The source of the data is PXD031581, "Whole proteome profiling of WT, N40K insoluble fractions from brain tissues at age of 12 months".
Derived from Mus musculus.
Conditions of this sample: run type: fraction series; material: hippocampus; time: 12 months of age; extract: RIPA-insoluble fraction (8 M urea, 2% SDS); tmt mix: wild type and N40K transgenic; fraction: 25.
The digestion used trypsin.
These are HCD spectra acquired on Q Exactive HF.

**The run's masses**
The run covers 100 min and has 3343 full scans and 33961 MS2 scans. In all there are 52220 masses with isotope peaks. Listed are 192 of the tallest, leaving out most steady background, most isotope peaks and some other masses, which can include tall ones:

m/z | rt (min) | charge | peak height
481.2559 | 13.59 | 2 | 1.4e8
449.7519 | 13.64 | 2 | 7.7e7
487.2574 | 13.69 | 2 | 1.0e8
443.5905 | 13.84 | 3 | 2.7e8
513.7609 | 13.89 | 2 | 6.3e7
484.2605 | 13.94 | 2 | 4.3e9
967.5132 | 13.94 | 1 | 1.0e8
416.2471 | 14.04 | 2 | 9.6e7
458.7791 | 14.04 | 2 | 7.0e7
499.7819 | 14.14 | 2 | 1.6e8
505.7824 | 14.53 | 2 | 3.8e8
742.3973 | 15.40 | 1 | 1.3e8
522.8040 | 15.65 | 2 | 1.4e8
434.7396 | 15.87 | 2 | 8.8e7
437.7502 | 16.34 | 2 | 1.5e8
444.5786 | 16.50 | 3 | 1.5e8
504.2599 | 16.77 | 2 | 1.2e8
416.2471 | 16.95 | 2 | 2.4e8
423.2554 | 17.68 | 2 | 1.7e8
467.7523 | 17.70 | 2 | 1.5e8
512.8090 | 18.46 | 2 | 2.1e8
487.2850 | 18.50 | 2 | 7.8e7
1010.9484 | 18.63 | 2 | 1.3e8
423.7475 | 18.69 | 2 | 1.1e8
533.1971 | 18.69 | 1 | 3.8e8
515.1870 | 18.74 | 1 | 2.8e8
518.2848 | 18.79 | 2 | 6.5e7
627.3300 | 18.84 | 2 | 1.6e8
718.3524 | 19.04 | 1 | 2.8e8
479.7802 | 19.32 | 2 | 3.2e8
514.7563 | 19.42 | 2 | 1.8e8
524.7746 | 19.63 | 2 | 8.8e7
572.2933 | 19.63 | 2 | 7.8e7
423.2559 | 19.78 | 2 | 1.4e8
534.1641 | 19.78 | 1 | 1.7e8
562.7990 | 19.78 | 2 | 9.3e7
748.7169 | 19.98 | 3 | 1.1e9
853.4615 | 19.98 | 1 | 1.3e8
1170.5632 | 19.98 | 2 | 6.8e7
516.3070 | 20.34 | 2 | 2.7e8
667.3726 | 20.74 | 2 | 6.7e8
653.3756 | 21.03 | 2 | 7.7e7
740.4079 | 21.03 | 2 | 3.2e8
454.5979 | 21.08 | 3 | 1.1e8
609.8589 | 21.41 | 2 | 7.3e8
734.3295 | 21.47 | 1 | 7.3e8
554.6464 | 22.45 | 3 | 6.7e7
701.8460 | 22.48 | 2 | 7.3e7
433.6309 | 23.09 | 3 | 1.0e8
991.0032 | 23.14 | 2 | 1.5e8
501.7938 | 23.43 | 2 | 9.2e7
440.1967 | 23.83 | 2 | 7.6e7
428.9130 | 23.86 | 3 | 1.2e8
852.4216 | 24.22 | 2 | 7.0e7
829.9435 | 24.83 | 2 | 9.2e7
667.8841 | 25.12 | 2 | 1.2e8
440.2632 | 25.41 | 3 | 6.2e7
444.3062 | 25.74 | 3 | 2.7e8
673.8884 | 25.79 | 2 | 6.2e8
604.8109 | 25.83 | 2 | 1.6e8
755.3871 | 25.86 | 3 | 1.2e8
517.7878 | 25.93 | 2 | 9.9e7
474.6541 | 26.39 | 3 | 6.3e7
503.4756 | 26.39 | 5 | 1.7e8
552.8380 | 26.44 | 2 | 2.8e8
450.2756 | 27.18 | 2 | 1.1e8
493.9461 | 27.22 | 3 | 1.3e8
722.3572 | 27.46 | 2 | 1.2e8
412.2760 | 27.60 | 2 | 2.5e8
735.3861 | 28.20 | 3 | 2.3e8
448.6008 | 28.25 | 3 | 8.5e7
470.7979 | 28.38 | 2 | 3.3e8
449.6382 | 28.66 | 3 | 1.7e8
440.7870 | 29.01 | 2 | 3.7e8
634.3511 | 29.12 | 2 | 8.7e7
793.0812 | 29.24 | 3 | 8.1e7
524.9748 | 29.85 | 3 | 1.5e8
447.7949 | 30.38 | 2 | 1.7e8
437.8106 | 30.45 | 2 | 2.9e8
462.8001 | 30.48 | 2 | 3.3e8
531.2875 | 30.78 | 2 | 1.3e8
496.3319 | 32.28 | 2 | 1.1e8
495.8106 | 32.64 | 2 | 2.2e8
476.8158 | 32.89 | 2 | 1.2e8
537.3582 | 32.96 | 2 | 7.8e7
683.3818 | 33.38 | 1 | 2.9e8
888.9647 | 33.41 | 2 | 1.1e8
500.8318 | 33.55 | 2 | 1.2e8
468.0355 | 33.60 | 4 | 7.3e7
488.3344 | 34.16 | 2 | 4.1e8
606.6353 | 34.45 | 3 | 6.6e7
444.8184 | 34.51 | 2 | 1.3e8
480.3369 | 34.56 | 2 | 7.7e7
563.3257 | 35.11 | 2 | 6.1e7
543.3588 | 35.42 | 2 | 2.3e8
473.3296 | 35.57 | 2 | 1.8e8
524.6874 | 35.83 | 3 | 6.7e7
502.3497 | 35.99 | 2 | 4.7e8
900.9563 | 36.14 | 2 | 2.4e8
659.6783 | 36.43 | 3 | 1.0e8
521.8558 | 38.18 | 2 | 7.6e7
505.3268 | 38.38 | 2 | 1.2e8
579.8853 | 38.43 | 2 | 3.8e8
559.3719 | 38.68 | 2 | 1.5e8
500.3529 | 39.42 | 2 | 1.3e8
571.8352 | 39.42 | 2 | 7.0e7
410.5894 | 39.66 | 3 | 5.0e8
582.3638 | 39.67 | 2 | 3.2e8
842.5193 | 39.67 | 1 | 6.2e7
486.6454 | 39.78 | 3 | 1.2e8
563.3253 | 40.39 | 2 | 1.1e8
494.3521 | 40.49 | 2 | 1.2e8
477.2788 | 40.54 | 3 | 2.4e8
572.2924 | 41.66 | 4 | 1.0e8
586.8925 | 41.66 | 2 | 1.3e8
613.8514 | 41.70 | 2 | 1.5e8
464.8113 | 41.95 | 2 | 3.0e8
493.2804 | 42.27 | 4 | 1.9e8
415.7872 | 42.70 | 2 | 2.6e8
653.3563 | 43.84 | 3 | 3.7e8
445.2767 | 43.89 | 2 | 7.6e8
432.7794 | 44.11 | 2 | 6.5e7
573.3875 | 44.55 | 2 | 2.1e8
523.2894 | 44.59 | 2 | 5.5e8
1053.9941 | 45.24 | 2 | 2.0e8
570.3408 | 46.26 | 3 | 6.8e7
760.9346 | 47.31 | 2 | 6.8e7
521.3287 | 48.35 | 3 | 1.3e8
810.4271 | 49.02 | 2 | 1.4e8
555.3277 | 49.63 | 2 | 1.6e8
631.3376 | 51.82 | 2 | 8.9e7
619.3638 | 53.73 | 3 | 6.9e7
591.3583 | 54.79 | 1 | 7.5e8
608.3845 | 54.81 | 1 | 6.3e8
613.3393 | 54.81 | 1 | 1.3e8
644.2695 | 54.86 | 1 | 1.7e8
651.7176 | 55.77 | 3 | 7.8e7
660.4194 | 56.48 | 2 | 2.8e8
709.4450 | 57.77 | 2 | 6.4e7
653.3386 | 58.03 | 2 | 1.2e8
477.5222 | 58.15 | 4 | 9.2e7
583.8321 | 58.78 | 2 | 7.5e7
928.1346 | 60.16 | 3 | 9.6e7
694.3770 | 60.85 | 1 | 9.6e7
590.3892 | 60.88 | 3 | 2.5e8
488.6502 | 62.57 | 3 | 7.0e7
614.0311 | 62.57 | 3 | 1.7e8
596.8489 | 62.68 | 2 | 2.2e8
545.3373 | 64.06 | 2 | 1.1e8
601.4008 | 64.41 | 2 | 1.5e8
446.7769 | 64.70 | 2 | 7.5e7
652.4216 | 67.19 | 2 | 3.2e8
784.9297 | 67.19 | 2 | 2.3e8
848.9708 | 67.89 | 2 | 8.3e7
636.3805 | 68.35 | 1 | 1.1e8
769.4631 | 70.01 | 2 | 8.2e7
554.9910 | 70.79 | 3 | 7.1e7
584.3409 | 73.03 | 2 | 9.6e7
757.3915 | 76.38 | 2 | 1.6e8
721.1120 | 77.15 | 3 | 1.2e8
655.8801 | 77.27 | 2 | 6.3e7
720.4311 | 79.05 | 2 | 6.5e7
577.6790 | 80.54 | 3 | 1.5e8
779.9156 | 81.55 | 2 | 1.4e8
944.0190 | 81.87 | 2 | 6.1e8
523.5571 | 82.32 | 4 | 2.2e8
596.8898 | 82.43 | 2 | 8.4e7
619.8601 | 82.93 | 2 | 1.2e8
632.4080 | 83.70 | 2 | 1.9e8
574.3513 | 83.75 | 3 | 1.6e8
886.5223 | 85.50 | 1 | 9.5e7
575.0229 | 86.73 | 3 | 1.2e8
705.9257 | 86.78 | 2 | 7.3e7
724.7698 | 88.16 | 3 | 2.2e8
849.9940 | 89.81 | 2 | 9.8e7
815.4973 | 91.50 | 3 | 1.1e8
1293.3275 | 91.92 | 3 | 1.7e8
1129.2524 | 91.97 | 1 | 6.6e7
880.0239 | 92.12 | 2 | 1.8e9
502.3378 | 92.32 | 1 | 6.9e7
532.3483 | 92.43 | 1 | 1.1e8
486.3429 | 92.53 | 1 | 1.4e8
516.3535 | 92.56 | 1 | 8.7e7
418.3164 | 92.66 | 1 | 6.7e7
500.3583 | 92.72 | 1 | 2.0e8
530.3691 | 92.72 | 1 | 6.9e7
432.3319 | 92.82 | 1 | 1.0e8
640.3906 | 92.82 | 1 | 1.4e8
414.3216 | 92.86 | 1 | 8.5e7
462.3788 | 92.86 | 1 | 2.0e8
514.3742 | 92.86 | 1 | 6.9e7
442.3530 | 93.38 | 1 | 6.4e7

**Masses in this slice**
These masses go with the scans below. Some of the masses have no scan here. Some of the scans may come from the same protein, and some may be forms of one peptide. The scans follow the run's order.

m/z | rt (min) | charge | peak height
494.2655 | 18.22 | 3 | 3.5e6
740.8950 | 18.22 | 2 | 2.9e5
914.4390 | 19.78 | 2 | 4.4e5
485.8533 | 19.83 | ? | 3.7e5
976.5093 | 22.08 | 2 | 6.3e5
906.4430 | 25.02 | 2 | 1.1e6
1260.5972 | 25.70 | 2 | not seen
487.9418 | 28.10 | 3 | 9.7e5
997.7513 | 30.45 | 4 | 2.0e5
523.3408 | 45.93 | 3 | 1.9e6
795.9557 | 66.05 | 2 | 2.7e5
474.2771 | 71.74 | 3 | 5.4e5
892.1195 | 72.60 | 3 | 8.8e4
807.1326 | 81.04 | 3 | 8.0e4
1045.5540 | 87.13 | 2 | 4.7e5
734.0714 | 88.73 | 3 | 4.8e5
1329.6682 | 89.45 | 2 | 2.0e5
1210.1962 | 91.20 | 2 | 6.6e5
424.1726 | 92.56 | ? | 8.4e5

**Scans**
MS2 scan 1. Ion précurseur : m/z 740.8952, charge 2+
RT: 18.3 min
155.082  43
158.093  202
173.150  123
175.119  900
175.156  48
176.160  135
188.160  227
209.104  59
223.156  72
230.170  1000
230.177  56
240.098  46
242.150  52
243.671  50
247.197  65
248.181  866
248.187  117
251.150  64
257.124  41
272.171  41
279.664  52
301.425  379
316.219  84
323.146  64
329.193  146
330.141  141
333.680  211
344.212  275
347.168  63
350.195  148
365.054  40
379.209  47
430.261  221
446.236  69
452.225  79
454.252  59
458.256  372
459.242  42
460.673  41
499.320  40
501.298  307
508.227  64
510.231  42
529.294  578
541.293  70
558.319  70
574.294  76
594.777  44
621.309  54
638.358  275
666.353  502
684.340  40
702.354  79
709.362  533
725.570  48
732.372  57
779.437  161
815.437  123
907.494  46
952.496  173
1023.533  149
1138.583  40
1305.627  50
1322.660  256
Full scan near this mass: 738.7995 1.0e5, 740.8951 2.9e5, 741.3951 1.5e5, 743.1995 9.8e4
Interpretation: [TMT6plex]-NNAHIQQVGDR
Confidence in the match: 99%
Other possibilities: n/a
From: Clathrin heavy chain 1 (Cltc, Q68FD5)
Identified fragments: 175.119 (y1), 347.168 (y3), 446.236 (y4), 574.294 (y5), 702.354 (y6), 815.437 (y7), 952.496 (y8), 1023.533 (y9), 344.212 (b1), 458.256 (b2), 529.294 (b3), 666.353 (b4), 779.437 (b5), 907.494 (b6), 454.252 (b6²⁺), 158.093 (y1-NH3), 330.141 (y3-NH3), 684.340 (y6-H2O), 316.219 (a1), 430.261 (a2), 501.298 (a3), 638.358 (a4), 209.104 (int AH), 223.156 (int HI-CO), 242.150 (int IQ), 251.150 (int HI), 257.124 (int QQ), 323.146 (int NAH), 379.209 (int HIQ), 230.170 (whole tag)

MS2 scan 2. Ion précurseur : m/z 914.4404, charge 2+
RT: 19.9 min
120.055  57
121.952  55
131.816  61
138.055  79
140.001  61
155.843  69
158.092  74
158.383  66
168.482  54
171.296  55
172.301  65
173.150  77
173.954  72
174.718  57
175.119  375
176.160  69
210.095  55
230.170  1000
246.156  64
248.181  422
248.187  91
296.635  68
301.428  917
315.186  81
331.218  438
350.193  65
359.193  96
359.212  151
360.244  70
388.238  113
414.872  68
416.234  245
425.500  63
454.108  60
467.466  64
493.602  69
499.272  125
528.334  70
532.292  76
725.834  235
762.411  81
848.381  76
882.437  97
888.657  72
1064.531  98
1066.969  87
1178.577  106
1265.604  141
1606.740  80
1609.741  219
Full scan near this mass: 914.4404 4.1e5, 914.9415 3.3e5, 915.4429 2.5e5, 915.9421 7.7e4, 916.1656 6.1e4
Interpretation: [TMT6plex]-EGM[Oxidation]SNNSTTSISQAR
Confidence in the match: 99%
Other possibilities: n/a
From: Guanine nucleotide-binding protein G(I)/G(S)/G(O) subunit gamma-4 (Gng4, P50153)
Identified fragments: 175.119 (y1), 246.156 (y2), 762.411 (y7), 1064.531 (y10), 1178.577 (y11), 1265.604 (y12), 359.212 (b1), 416.234 (b2), 158.092 (y1-NH3), 499.272 (b3-CH4SO), 331.218 (a1), 388.238 (a2), 882.437 (prec-CH4SO²⁺), 230.170 (whole tag)

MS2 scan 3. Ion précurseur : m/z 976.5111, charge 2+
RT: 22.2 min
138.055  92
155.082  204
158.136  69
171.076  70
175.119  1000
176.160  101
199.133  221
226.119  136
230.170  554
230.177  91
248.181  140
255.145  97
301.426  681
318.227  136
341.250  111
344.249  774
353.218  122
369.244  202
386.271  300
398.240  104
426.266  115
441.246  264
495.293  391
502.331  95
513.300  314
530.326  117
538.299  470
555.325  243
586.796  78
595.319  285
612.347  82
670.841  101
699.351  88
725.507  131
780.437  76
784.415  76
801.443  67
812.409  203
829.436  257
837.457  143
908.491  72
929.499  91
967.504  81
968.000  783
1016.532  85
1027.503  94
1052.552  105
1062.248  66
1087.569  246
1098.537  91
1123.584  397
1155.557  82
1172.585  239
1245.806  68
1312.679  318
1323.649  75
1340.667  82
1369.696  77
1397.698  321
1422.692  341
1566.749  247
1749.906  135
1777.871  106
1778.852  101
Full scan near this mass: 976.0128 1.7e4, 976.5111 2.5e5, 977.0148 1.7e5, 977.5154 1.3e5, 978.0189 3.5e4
Interpretation: [TMT6plex]-RGSP[Oxidation]GEAGSAGPAGPP[Oxidation]GLR
Confidence in the match: 75%
Other possibilities: n/a
From: Collagen alpha-2(I) chain (Col1a2, Q01149), if the peptide is right
Identified fragments: 175.119 (y1), 555.325 (y5), 612.347 (y6), 780.437 (y8), 837.457 (y9), 908.491 (y10), 1052.552 (y12), 1123.584 (y13), 1422.692 (y16), 1566.749 (y18), 386.271 (b1), 530.326 (b3), 829.436 (b6), 1172.585 (b11), 586.796 (b11²⁺), 1340.667 (b13), 670.841 (b13²⁺), 1397.698 (b14), 699.351 (b14²⁺), 441.246 (y4-NH3), 538.299 (y5-NH3), 595.319 (y6-NH3), 426.266 (b2-NH3), 513.300 (b3-NH3), 812.409 (b6-NH3), 1027.503 (b9-NH3), 1098.537 (b10-NH3), 1155.557 (b11-NH3), 1323.649 (b13-NH3), 502.331 (a3), 801.443 (a6), 1312.679 (a13), 1369.696 (a14), 967.504 (prec-H2O²⁺), 968.000 (prec-NH3²⁺), 155.082 (int GP), 171.076 (int P[Oxidation]G), 226.119 (int AGP), 230.170 (whole tag)

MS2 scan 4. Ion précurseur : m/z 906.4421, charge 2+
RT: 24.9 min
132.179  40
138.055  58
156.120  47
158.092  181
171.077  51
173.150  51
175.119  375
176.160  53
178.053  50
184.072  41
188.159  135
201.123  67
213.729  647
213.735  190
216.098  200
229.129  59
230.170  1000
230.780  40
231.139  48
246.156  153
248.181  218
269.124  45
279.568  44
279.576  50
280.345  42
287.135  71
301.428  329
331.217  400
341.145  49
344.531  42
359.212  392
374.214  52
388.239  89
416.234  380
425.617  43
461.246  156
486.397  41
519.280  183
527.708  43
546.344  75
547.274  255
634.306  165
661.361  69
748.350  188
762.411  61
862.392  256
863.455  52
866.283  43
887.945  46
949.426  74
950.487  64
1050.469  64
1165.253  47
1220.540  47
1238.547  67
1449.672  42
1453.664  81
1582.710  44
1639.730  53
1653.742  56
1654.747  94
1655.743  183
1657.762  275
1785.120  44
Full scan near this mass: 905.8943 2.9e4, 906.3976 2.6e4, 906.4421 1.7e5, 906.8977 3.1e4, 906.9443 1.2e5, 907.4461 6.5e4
Against scan 2, the neutral mass is about 16.00 Da lighter. Recurring here: scan 2's b1, b2, y1, y2 and y7.
Interpretation: [TMT6plex]-EGMSNNSTTSISQAR
Confidence in the match: 99%
Other possibilities: n/a
From: Guanine nucleotide-binding protein G(I)/G(S)/G(O) subunit gamma-4 (Gng4, P50153)
Identified fragments: 175.119 (y1), 246.156 (y2), 374.214 (y3), 461.246 (y4), 661.361 (y6), 762.411 (y7), 863.455 (y8), 950.487 (y9), 1453.664 (y14), 359.212 (b1), 416.234 (b2), 547.274 (b3), 634.306 (b4), 748.350 (b5), 862.392 (b6), 949.426 (b7), 1050.469 (b8), 1238.547 (b10), 158.092 (y1-NH3), 229.129 (y2-NH3), 1220.540 (b10-H2O), 331.217 (a1), 388.239 (a2), 519.280 (a3), 201.123 (int SI), 216.098 (int SQ), 269.124 (int SQA-H2O), 287.135 (int SQA), 230.170 (whole tag)

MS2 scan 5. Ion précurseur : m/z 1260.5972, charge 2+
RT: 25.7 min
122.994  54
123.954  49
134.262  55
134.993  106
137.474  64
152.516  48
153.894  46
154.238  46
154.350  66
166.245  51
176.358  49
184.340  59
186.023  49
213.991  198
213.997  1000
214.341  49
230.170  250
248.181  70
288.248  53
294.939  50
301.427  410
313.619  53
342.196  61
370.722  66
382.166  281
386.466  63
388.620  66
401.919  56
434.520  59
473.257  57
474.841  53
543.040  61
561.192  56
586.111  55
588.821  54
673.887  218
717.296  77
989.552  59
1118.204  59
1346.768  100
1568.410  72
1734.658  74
Interpretation: no confident match

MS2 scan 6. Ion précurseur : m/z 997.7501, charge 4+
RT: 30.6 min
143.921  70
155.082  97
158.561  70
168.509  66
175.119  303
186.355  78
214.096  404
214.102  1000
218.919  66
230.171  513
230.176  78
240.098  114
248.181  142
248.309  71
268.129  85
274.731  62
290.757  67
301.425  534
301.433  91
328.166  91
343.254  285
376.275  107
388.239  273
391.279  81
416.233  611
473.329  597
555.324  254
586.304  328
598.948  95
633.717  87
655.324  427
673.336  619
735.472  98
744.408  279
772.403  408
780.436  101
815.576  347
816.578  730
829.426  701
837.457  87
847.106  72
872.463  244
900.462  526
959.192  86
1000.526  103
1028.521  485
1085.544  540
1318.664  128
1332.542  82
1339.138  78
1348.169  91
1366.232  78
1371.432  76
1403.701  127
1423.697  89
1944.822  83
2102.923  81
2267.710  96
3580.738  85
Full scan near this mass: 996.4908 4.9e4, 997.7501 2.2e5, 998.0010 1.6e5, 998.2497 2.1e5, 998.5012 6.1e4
Interpretation: [TMT6plex]-GEP[Oxidation]GSVGAQGPP[Oxidation]GPSGEEGK[TMT6plex]RGSP[Oxidation]GEAGSAGPAGPP[Oxidation]GLR
Confidence in the match: 35%
Other possibilities: n/a
From: Collagen alpha-2(I) chain (Col1a2, Q01149), if the peptide is right
Identified fragments: 175.119 (y1), 555.324 (y5), 780.436 (y8), 837.457 (y9), 655.324 (y15²⁺), 1318.664 (y26²⁺), 1403.701 (y28²⁺), 416.233 (b2), 586.304 (b4), 673.336 (b5), 772.403 (b6), 829.426 (b7), 900.462 (b8), 1028.521 (b9), 1085.544 (b10), 388.239 (a2), 744.408 (a6), 872.463 (a8), 1000.526 (a9), 155.082 (int GP), 268.129 (int GPP[Oxidation]), 230.171 (whole tag)

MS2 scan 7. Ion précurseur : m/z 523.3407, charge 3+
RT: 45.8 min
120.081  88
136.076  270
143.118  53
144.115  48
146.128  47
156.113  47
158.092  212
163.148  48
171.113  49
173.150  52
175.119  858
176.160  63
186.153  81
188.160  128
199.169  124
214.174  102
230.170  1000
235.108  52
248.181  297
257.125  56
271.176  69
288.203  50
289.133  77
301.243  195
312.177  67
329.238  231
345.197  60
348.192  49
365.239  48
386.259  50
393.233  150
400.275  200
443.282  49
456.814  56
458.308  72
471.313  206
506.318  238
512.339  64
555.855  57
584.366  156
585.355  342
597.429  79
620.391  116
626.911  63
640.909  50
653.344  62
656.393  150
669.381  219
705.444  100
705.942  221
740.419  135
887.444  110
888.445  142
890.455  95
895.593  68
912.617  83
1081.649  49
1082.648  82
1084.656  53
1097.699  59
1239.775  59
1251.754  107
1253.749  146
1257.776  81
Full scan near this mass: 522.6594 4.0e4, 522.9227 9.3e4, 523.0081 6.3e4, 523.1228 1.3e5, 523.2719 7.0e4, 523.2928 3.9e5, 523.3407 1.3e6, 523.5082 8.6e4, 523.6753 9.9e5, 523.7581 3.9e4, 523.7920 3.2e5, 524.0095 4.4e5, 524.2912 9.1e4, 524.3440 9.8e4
Interpretation: [TMT6plex]-VAANAPK[TMT6plex]GILR
Confidence in the match: 99%
Other possibilities: n/a
From: Clathrin heavy chain 1 (Cltc, Q68FD5)
Identified fragments: 175.119 (y1), 288.203 (y2), 458.308 (y4), 912.617 (y6), 456.814 (y6²⁺), 1097.699 (y8), 1239.775 (y10), 620.391 (y10²⁺), 329.238 (b1), 400.275 (b2), 471.313 (b3), 585.355 (b4), 656.393 (b5), 555.855 (b7²⁺), 584.366 (b8²⁺), 640.909 (b9²⁺), 158.092 (y1-NH3), 271.176 (y2-NH3), 895.593 (y6-NH3), 301.243 (a1), 257.125 (int AAN), 512.339 (int PK[TMT6plex]G), 230.170 (whole tag)

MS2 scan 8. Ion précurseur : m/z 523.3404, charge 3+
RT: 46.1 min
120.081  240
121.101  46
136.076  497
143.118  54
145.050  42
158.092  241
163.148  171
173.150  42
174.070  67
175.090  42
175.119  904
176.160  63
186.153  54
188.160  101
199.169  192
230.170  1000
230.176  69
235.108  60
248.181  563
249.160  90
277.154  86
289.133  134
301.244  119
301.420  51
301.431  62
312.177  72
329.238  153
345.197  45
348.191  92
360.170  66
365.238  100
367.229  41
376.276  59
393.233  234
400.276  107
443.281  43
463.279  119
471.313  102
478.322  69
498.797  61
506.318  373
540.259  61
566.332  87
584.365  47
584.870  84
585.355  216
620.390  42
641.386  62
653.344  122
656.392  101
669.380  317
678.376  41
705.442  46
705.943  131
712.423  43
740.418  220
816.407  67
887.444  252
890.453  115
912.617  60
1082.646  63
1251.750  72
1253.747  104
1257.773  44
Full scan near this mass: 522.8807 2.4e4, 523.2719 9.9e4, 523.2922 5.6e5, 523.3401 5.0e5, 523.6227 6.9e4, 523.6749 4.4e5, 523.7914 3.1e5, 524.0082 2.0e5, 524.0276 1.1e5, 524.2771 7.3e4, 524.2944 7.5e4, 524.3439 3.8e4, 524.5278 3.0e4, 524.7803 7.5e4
The same precursor as scan 7 and at about the same time. Shared peaks include that scan's b2, b3, b4, b5, b8²⁺, y1, y6 and y10²⁺.
Interpretation: [TMT6plex]-VAANAPK[TMT6plex]GILR
Confidence in the match: 99%
Other possibilities: n/a
From: Clathrin heavy chain 1 (Cltc, Q68FD5)
Identified fragments: 175.119 (y1), 912.617 (y6), 584.870 (y9²⁺), 620.390 (y10²⁺), 329.238 (b1), 400.276 (b2), 471.313 (b3), 585.355 (b4), 656.392 (b5), 584.365 (b8²⁺), 158.092 (y1-NH3), 301.244 (a1), 230.170 (whole tag)

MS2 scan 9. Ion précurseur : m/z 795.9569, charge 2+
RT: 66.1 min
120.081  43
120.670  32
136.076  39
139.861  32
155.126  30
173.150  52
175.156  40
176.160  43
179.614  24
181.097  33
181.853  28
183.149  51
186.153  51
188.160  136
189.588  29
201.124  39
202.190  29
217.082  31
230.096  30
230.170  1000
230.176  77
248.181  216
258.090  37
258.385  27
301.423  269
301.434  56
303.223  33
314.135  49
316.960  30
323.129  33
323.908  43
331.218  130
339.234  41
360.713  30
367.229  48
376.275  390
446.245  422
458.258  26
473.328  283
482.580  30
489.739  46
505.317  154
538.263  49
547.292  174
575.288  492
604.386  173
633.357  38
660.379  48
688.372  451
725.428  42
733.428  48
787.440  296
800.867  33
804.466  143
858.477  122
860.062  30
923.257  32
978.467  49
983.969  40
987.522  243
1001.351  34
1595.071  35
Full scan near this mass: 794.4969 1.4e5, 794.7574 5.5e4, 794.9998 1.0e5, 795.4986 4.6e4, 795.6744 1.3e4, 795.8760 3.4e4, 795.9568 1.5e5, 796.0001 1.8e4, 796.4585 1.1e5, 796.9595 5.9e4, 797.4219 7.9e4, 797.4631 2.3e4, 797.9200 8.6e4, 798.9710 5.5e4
Interpretation: [TMT6plex]-TDELVAEVEK[TMT6plex]
Confidence in the match: 99%
Other possibilities: n/a
From: Clathrin heavy chain 1 (Cltc, Q68FD5)
Identified fragments: 376.275 (y1), 505.317 (y2), 604.386 (y3), 733.428 (y4), 804.466 (y5), 331.218 (b1), 446.245 (b2), 575.288 (b3), 688.372 (b4), 787.440 (b5), 858.477 (b6), 987.522 (b7), 303.223 (a1), 547.292 (a3), 660.379 (a4), 230.170 (whole tag)

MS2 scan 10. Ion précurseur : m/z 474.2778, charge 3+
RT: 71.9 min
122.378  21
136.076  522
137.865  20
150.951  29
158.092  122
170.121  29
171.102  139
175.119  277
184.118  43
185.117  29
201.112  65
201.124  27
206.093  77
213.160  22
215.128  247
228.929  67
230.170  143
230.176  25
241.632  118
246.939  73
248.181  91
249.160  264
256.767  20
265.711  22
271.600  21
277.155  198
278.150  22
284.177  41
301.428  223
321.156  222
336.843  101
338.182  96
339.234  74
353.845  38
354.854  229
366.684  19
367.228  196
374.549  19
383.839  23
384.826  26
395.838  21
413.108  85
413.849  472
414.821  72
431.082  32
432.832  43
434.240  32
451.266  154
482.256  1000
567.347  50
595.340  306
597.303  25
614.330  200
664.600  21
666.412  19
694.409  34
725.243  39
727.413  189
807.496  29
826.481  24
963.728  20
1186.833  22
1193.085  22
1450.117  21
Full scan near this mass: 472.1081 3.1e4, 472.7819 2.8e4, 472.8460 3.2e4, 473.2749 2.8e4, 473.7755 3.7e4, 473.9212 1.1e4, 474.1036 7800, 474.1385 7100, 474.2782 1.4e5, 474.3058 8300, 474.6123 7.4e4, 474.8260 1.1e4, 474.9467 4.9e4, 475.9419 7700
Interpretation: [TMT6plex]-HDLVLYLYR
Confidence in the match: 99%
Other possibilities: n/a
From: Clathrin heavy chain 1 (Cltc, Q68FD5)
Identified fragments: 175.119 (y1), 338.182 (y2), 451.266 (y3), 614.330 (y4), 727.413 (y5), 826.481 (y6), 367.228 (b1), 184.118 (b1²⁺), 482.256 (b2), 241.632 (b2²⁺), 595.340 (b3), 694.409 (b4), 807.496 (b5), 158.092 (y1-NH3), 321.156 (y2-NH3), 434.240 (y3-NH3), 597.303 (y4-NH3), 339.234 (a1), 567.347 (a3), 666.412 (a4), 213.160 (int LV), 249.160 (int LY-CO), 277.155 (int LY), 136.076 (Imm-Y), 230.170 (whole tag)

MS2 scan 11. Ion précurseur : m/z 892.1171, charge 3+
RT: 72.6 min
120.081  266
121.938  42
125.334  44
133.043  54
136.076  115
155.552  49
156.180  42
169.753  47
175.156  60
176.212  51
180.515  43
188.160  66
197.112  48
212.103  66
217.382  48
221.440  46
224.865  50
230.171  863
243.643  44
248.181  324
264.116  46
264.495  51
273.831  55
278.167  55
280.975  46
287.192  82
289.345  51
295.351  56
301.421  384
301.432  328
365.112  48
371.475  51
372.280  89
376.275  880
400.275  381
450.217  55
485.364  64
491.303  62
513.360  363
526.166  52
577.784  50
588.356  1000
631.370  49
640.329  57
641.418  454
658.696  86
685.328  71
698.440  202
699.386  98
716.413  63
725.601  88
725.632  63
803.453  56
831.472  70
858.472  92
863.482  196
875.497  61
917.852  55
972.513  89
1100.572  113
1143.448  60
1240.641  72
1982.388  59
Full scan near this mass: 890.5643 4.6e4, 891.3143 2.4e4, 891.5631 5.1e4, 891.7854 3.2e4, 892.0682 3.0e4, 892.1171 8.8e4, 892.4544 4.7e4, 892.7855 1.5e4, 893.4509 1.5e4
Interpretation: [TMT6plex]-GILQGC[Carbamidomethyl]NQM[Oxidation]C[Carbamidomethyl]AGYLFQPDK[TMT6plex]
Confidence in the match: 99%
Other possibilities: n/a
From: Glutamate decarboxylase 1 (Gad1, P48318)
Identified fragments: 376.275 (y1), 491.303 (y2), 588.356 (y3), 716.413 (y4), 863.482 (y5), 287.192 (b1), 400.275 (b2), 513.360 (b3), 641.418 (b4), 698.440 (b5), 858.472 (b6), 972.513 (b7), 1100.572 (b8), 699.386 (y4-NH3), 372.280 (a2), 485.364 (a3), 120.081 (Imm-F), 133.043 (Imm-C(cam)), 136.076 (Imm-Y), 230.171 (whole tag)

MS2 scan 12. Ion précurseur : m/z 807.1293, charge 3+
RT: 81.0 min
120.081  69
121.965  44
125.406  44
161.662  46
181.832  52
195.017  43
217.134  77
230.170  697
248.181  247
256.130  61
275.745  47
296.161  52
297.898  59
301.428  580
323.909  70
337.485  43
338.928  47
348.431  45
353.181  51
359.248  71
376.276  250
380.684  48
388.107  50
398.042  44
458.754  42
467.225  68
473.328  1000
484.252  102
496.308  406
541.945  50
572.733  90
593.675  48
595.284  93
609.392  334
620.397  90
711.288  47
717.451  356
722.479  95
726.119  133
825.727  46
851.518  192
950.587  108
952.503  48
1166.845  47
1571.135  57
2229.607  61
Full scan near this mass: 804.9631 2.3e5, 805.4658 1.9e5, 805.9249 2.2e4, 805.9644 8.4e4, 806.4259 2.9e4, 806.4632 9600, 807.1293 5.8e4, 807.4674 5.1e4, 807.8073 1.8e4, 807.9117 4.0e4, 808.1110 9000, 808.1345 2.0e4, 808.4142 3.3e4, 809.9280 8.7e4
Interpretation: [TMT6plex]-LH[Oxidation]IIEVGTPPTGNQPFPK[TMT6plex]
Confidence in the match: 55%
Other possibilities: n/a
From: Clathrin heavy chain 1 (Cltc, Q68FD5), if the peptide is right
Identified fragments: 376.276 (y1), 473.328 (y2), 620.397 (y3), 717.451 (y4), 496.308 (b2), 609.392 (b3), 722.479 (b4), 851.518 (b5), 950.587 (b6), 359.248 (y1-NH3), 256.130 (int GTP), 296.161 (int TPP), 353.181 (int GTPP), 467.225 (int PPTGN), 595.284 (int PPTGNQ), 120.081 (Imm-F), 230.170 (whole tag)

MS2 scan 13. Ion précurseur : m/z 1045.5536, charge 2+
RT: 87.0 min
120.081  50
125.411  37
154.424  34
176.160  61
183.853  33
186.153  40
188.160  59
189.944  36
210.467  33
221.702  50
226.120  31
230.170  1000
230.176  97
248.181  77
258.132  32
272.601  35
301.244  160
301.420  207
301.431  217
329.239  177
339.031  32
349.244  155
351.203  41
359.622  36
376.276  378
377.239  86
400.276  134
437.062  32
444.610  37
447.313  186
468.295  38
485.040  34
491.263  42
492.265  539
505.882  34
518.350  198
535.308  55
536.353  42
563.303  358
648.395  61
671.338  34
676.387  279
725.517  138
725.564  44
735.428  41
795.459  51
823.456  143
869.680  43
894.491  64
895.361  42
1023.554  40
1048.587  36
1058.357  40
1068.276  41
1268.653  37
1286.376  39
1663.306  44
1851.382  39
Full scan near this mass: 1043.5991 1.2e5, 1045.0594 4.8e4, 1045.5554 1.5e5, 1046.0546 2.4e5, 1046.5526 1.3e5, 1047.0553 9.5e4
Interpretation: [TMT6plex]-FN[Deamidated]ALFAQGNYSEAAK[TMT6plex]
Confidence in the match: 99%
Other possibilities: n/a
From: Clathrin heavy chain 1 (Cltc, Q68FD5)
Identified fragments: 376.276 (y1), 447.313 (y2), 518.350 (y3), 377.239 (b1), 492.265 (b2), 563.303 (b3), 676.387 (b4), 823.456 (b5), 894.491 (b6), 349.244 (a1), 535.308 (a3), 648.395 (a4), 795.459 (a5), 120.081 (Imm-F), 230.170 (whole tag)

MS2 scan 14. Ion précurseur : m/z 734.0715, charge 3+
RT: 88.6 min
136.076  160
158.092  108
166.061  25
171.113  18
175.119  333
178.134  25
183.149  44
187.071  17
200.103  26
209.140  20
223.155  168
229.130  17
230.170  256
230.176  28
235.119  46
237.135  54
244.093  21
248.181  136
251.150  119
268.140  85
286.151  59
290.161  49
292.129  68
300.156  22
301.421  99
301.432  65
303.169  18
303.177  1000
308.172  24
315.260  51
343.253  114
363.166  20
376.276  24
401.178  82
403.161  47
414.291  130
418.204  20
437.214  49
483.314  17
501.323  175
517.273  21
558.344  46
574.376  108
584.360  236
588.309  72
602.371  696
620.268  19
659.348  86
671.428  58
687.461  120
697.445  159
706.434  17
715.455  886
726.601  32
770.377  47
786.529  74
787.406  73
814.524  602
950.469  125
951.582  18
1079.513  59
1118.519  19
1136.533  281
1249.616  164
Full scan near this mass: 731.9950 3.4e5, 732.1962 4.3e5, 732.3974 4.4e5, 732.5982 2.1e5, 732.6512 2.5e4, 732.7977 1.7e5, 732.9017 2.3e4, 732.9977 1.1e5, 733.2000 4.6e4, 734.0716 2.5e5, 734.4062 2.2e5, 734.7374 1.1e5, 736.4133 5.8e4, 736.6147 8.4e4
Interpretation: [TMT6plex]-LASTLVHLGEYQAAVDGAR
Confidence in the match: 99%
Other possibilities: n/a
From: Clathrin heavy chain 1 (Cltc, Q68FD5)
Identified fragments: 175.119 (y1), 303.177 (y3), 418.204 (y4), 517.273 (y5), 588.309 (y6), 659.348 (y7), 787.406 (y8), 950.469 (y9), 1079.513 (y10), 1136.533 (y11), 1249.616 (y12), 343.253 (b1), 414.291 (b2), 501.323 (b3), 602.371 (b4), 715.455 (b5), 814.524 (b6), 951.582 (b7), 158.092 (y1-NH3), 229.130 (y2-NH3), 286.151 (y3-NH3), 401.178 (y4-NH3), 770.377 (y8-NH3), 1118.519 (y11-H2O), 483.314 (b3-H2O), 584.360 (b4-H2O), 697.445 (b5-H2O), 315.260 (a1), 574.376 (a4), 687.461 (a5), 786.529 (a6), 171.113 (int LG), 187.071 (int GE), 200.103 (int QA), 209.140 (int VH-CO), 223.155 (int HL-CO), 237.135 (int VH), 244.093 (int DGA), 251.150 (int HL), 292.129 (int YQ), 300.156 (int LGE), 308.172 (int HLG), 363.166 (int YQA), 437.214 (int HLGE), 136.076 (Imm-Y), 230.170 (whole tag)

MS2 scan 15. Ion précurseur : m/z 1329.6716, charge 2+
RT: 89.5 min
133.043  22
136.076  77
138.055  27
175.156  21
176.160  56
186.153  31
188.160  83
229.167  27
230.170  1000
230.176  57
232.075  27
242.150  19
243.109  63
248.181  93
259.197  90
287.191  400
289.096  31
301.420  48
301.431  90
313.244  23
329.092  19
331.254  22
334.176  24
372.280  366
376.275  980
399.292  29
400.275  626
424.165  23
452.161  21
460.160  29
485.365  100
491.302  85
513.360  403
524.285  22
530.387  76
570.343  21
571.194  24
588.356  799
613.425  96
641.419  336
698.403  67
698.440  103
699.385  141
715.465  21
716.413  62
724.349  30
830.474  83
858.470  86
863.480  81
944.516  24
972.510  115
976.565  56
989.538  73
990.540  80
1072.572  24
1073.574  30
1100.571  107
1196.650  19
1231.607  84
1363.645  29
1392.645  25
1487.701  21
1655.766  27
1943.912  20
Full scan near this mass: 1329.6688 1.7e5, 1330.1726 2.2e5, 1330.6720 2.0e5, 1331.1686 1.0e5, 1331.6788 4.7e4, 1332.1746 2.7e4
Compared with scan 11, this peptide measures about 16.00 Da lighter. Recurring here: scan 11's b6, b7, b8, y1, y2, y3, y4 and y5.
Interpretation: [TMT6plex]-GILQGC[Carbamidomethyl]NQMC[Carbamidomethyl]AGYLFQPDK[TMT6plex]
Confidence in the match: 99%
Other possibilities: n/a
From: Glutamate decarboxylase 1 (Gad1, P48318)
Identified fragments: 376.275 (y1), 491.302 (y2), 588.356 (y3), 716.413 (y4), 863.480 (y5), 976.565 (y6), 1196.650 (y8), 287.191 (b1), 400.275 (b2), 513.360 (b3), 641.419 (b4), 698.440 (b5), 858.470 (b6), 972.510 (b7), 1100.571 (b8), 1231.607 (b9), 570.343 (y3-H2O), 698.403 (y4-H2O), 699.385 (y4-NH3), 259.197 (a1), 372.280 (a2), 485.365 (a3), 613.425 (a4), 830.474 (a6), 944.516 (a7), 1072.572 (a8), 232.075 (int C[Carbamidomethyl]A), 242.150 (int LQ), 243.109 (int NQ), 289.096 (int C[Carbamidomethyl]AG), 334.176 (int GYL), 452.161 (int C[Carbamidomethyl]AGY), 460.160 (int QGC[Carbamidomethyl]N), 133.043 (Imm-C(cam)), 136.076 (Imm-Y), 230.170 (whole tag), 1073.574 (a8 isotope)

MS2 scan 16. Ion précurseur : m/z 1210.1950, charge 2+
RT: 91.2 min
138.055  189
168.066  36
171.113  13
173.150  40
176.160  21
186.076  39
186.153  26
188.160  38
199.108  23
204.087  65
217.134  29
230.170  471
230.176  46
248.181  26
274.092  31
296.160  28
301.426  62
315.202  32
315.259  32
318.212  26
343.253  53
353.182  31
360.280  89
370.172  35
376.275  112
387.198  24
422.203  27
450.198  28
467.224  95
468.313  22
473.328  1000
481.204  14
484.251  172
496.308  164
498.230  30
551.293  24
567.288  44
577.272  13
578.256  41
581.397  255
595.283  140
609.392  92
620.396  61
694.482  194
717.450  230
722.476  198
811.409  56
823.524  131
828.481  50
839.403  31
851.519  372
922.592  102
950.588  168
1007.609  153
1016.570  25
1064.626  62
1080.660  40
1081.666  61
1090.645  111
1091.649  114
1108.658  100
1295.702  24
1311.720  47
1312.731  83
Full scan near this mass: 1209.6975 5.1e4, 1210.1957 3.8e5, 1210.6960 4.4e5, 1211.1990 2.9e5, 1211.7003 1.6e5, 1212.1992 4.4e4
Interpretation: [TMT6plex]-LH[Oxidation]IIEVGTPPTGNQPFPK[TMT6plex]
Confidence in the match: 90%
Other possibilities: n/a
From: Clathrin heavy chain 1 (Cltc, Q68FD5)
Identified fragments: 376.275 (y1), 473.328 (y2), 620.396 (y3), 717.450 (y4), 1016.570 (y7), 1311.720 (y10), 343.253 (b1), 496.308 (b2), 609.392 (b3), 722.476 (b4), 851.519 (b5), 950.588 (b6), 1007.609 (b7), 1108.658 (b8), 828.481 (y5-NH3), 1090.645 (b8-H2O), 315.259 (a1), 468.313 (a2), 581.397 (a3), 694.482 (a4), 823.524 (a5), 922.592 (a6), 1080.660 (a8), 171.113 (int TP-CO), 199.108 (int TP), 296.160 (int TPP), 353.182 (int GTPP), 370.172 (int PTGN), 467.224 (int PPTGN), 498.230 (int PTGNQ), 595.283 (int PPTGNQ), 230.170 (whole tag), 1091.649 (b8-H2O isotope)

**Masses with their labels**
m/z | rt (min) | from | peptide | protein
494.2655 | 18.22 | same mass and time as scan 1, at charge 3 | [TMT6plex]-NNAHIQQVGDR | Cltc
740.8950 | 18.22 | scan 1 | [TMT6plex]-NNAHIQQVGDR | Cltc
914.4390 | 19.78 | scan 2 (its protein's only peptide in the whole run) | [TMT6plex]-EGM[Oxidation]SNNSTTSISQAR | Gng4 (rests on one peptide)
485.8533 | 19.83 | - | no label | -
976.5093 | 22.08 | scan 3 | [TMT6plex]-RGSP[Oxidation]GEAGSAGPAGPP[Oxidation]GLR (uncertain) | Col1a2, if the peptide is right
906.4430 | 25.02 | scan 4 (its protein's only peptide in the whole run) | [TMT6plex]-EGMSNNSTTSISQAR | Gng4 (rests on one peptide)
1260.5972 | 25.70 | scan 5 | no label | -
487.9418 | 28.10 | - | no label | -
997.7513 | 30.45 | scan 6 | [TMT6plex]-GEP[Oxidation]GSVGAQGPP[Oxidation]GPSGEEGK[TMT6plex]RGSP[Oxidation]GEAGSAGPAGPP[Oxidation]GLR (only a guess) | Col1a2, if the peptide is right
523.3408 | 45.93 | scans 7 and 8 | [TMT6plex]-VAANAPK[TMT6plex]GILR | Cltc
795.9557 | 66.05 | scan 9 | [TMT6plex]-TDELVAEVEK[TMT6plex] | Cltc
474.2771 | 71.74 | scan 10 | [TMT6plex]-HDLVLYLYR | Cltc
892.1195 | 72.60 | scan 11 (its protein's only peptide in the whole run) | [TMT6plex]-GILQGC[Carbamidomethyl]NQM[Oxidation]C[Carbamidomethyl]AGYLFQPDK[TMT6plex] | Gad1 (rests on one peptide)
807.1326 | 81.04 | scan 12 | [TMT6plex]-LH[Oxidation]IIEVGTPPTGNQPFPK[TMT6plex] (uncertain) | Cltc, if the peptide is right
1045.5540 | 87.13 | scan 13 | [TMT6plex]-FN[Deamidated]ALFAQGNYSEAAK[TMT6plex] | Cltc
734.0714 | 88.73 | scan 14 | [TMT6plex]-LASTLVHLGEYQAAVDGAR | Cltc
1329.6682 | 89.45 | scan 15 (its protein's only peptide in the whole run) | [TMT6plex]-GILQGC[Carbamidomethyl]NQMC[Carbamidomethyl]AGYLFQPDK[TMT6plex] | Gad1 (rests on one peptide)
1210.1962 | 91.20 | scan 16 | [TMT6plex]-LH[Oxidation]IIEVGTPPTGNQPFPK[TMT6plex] | Cltc
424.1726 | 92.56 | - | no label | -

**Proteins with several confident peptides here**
- Scans 1, 7, 8, 9, 10, 13, 14 and 16: 7 peptides of Clathrin heavy chain 1 (Cltc, Q68FD5). These scans cover residues 228-245, 368-393, 785-793, 842-851, 1194-1204 and 1227-1245 of its 1675 residues. Scan 12 may belong here too.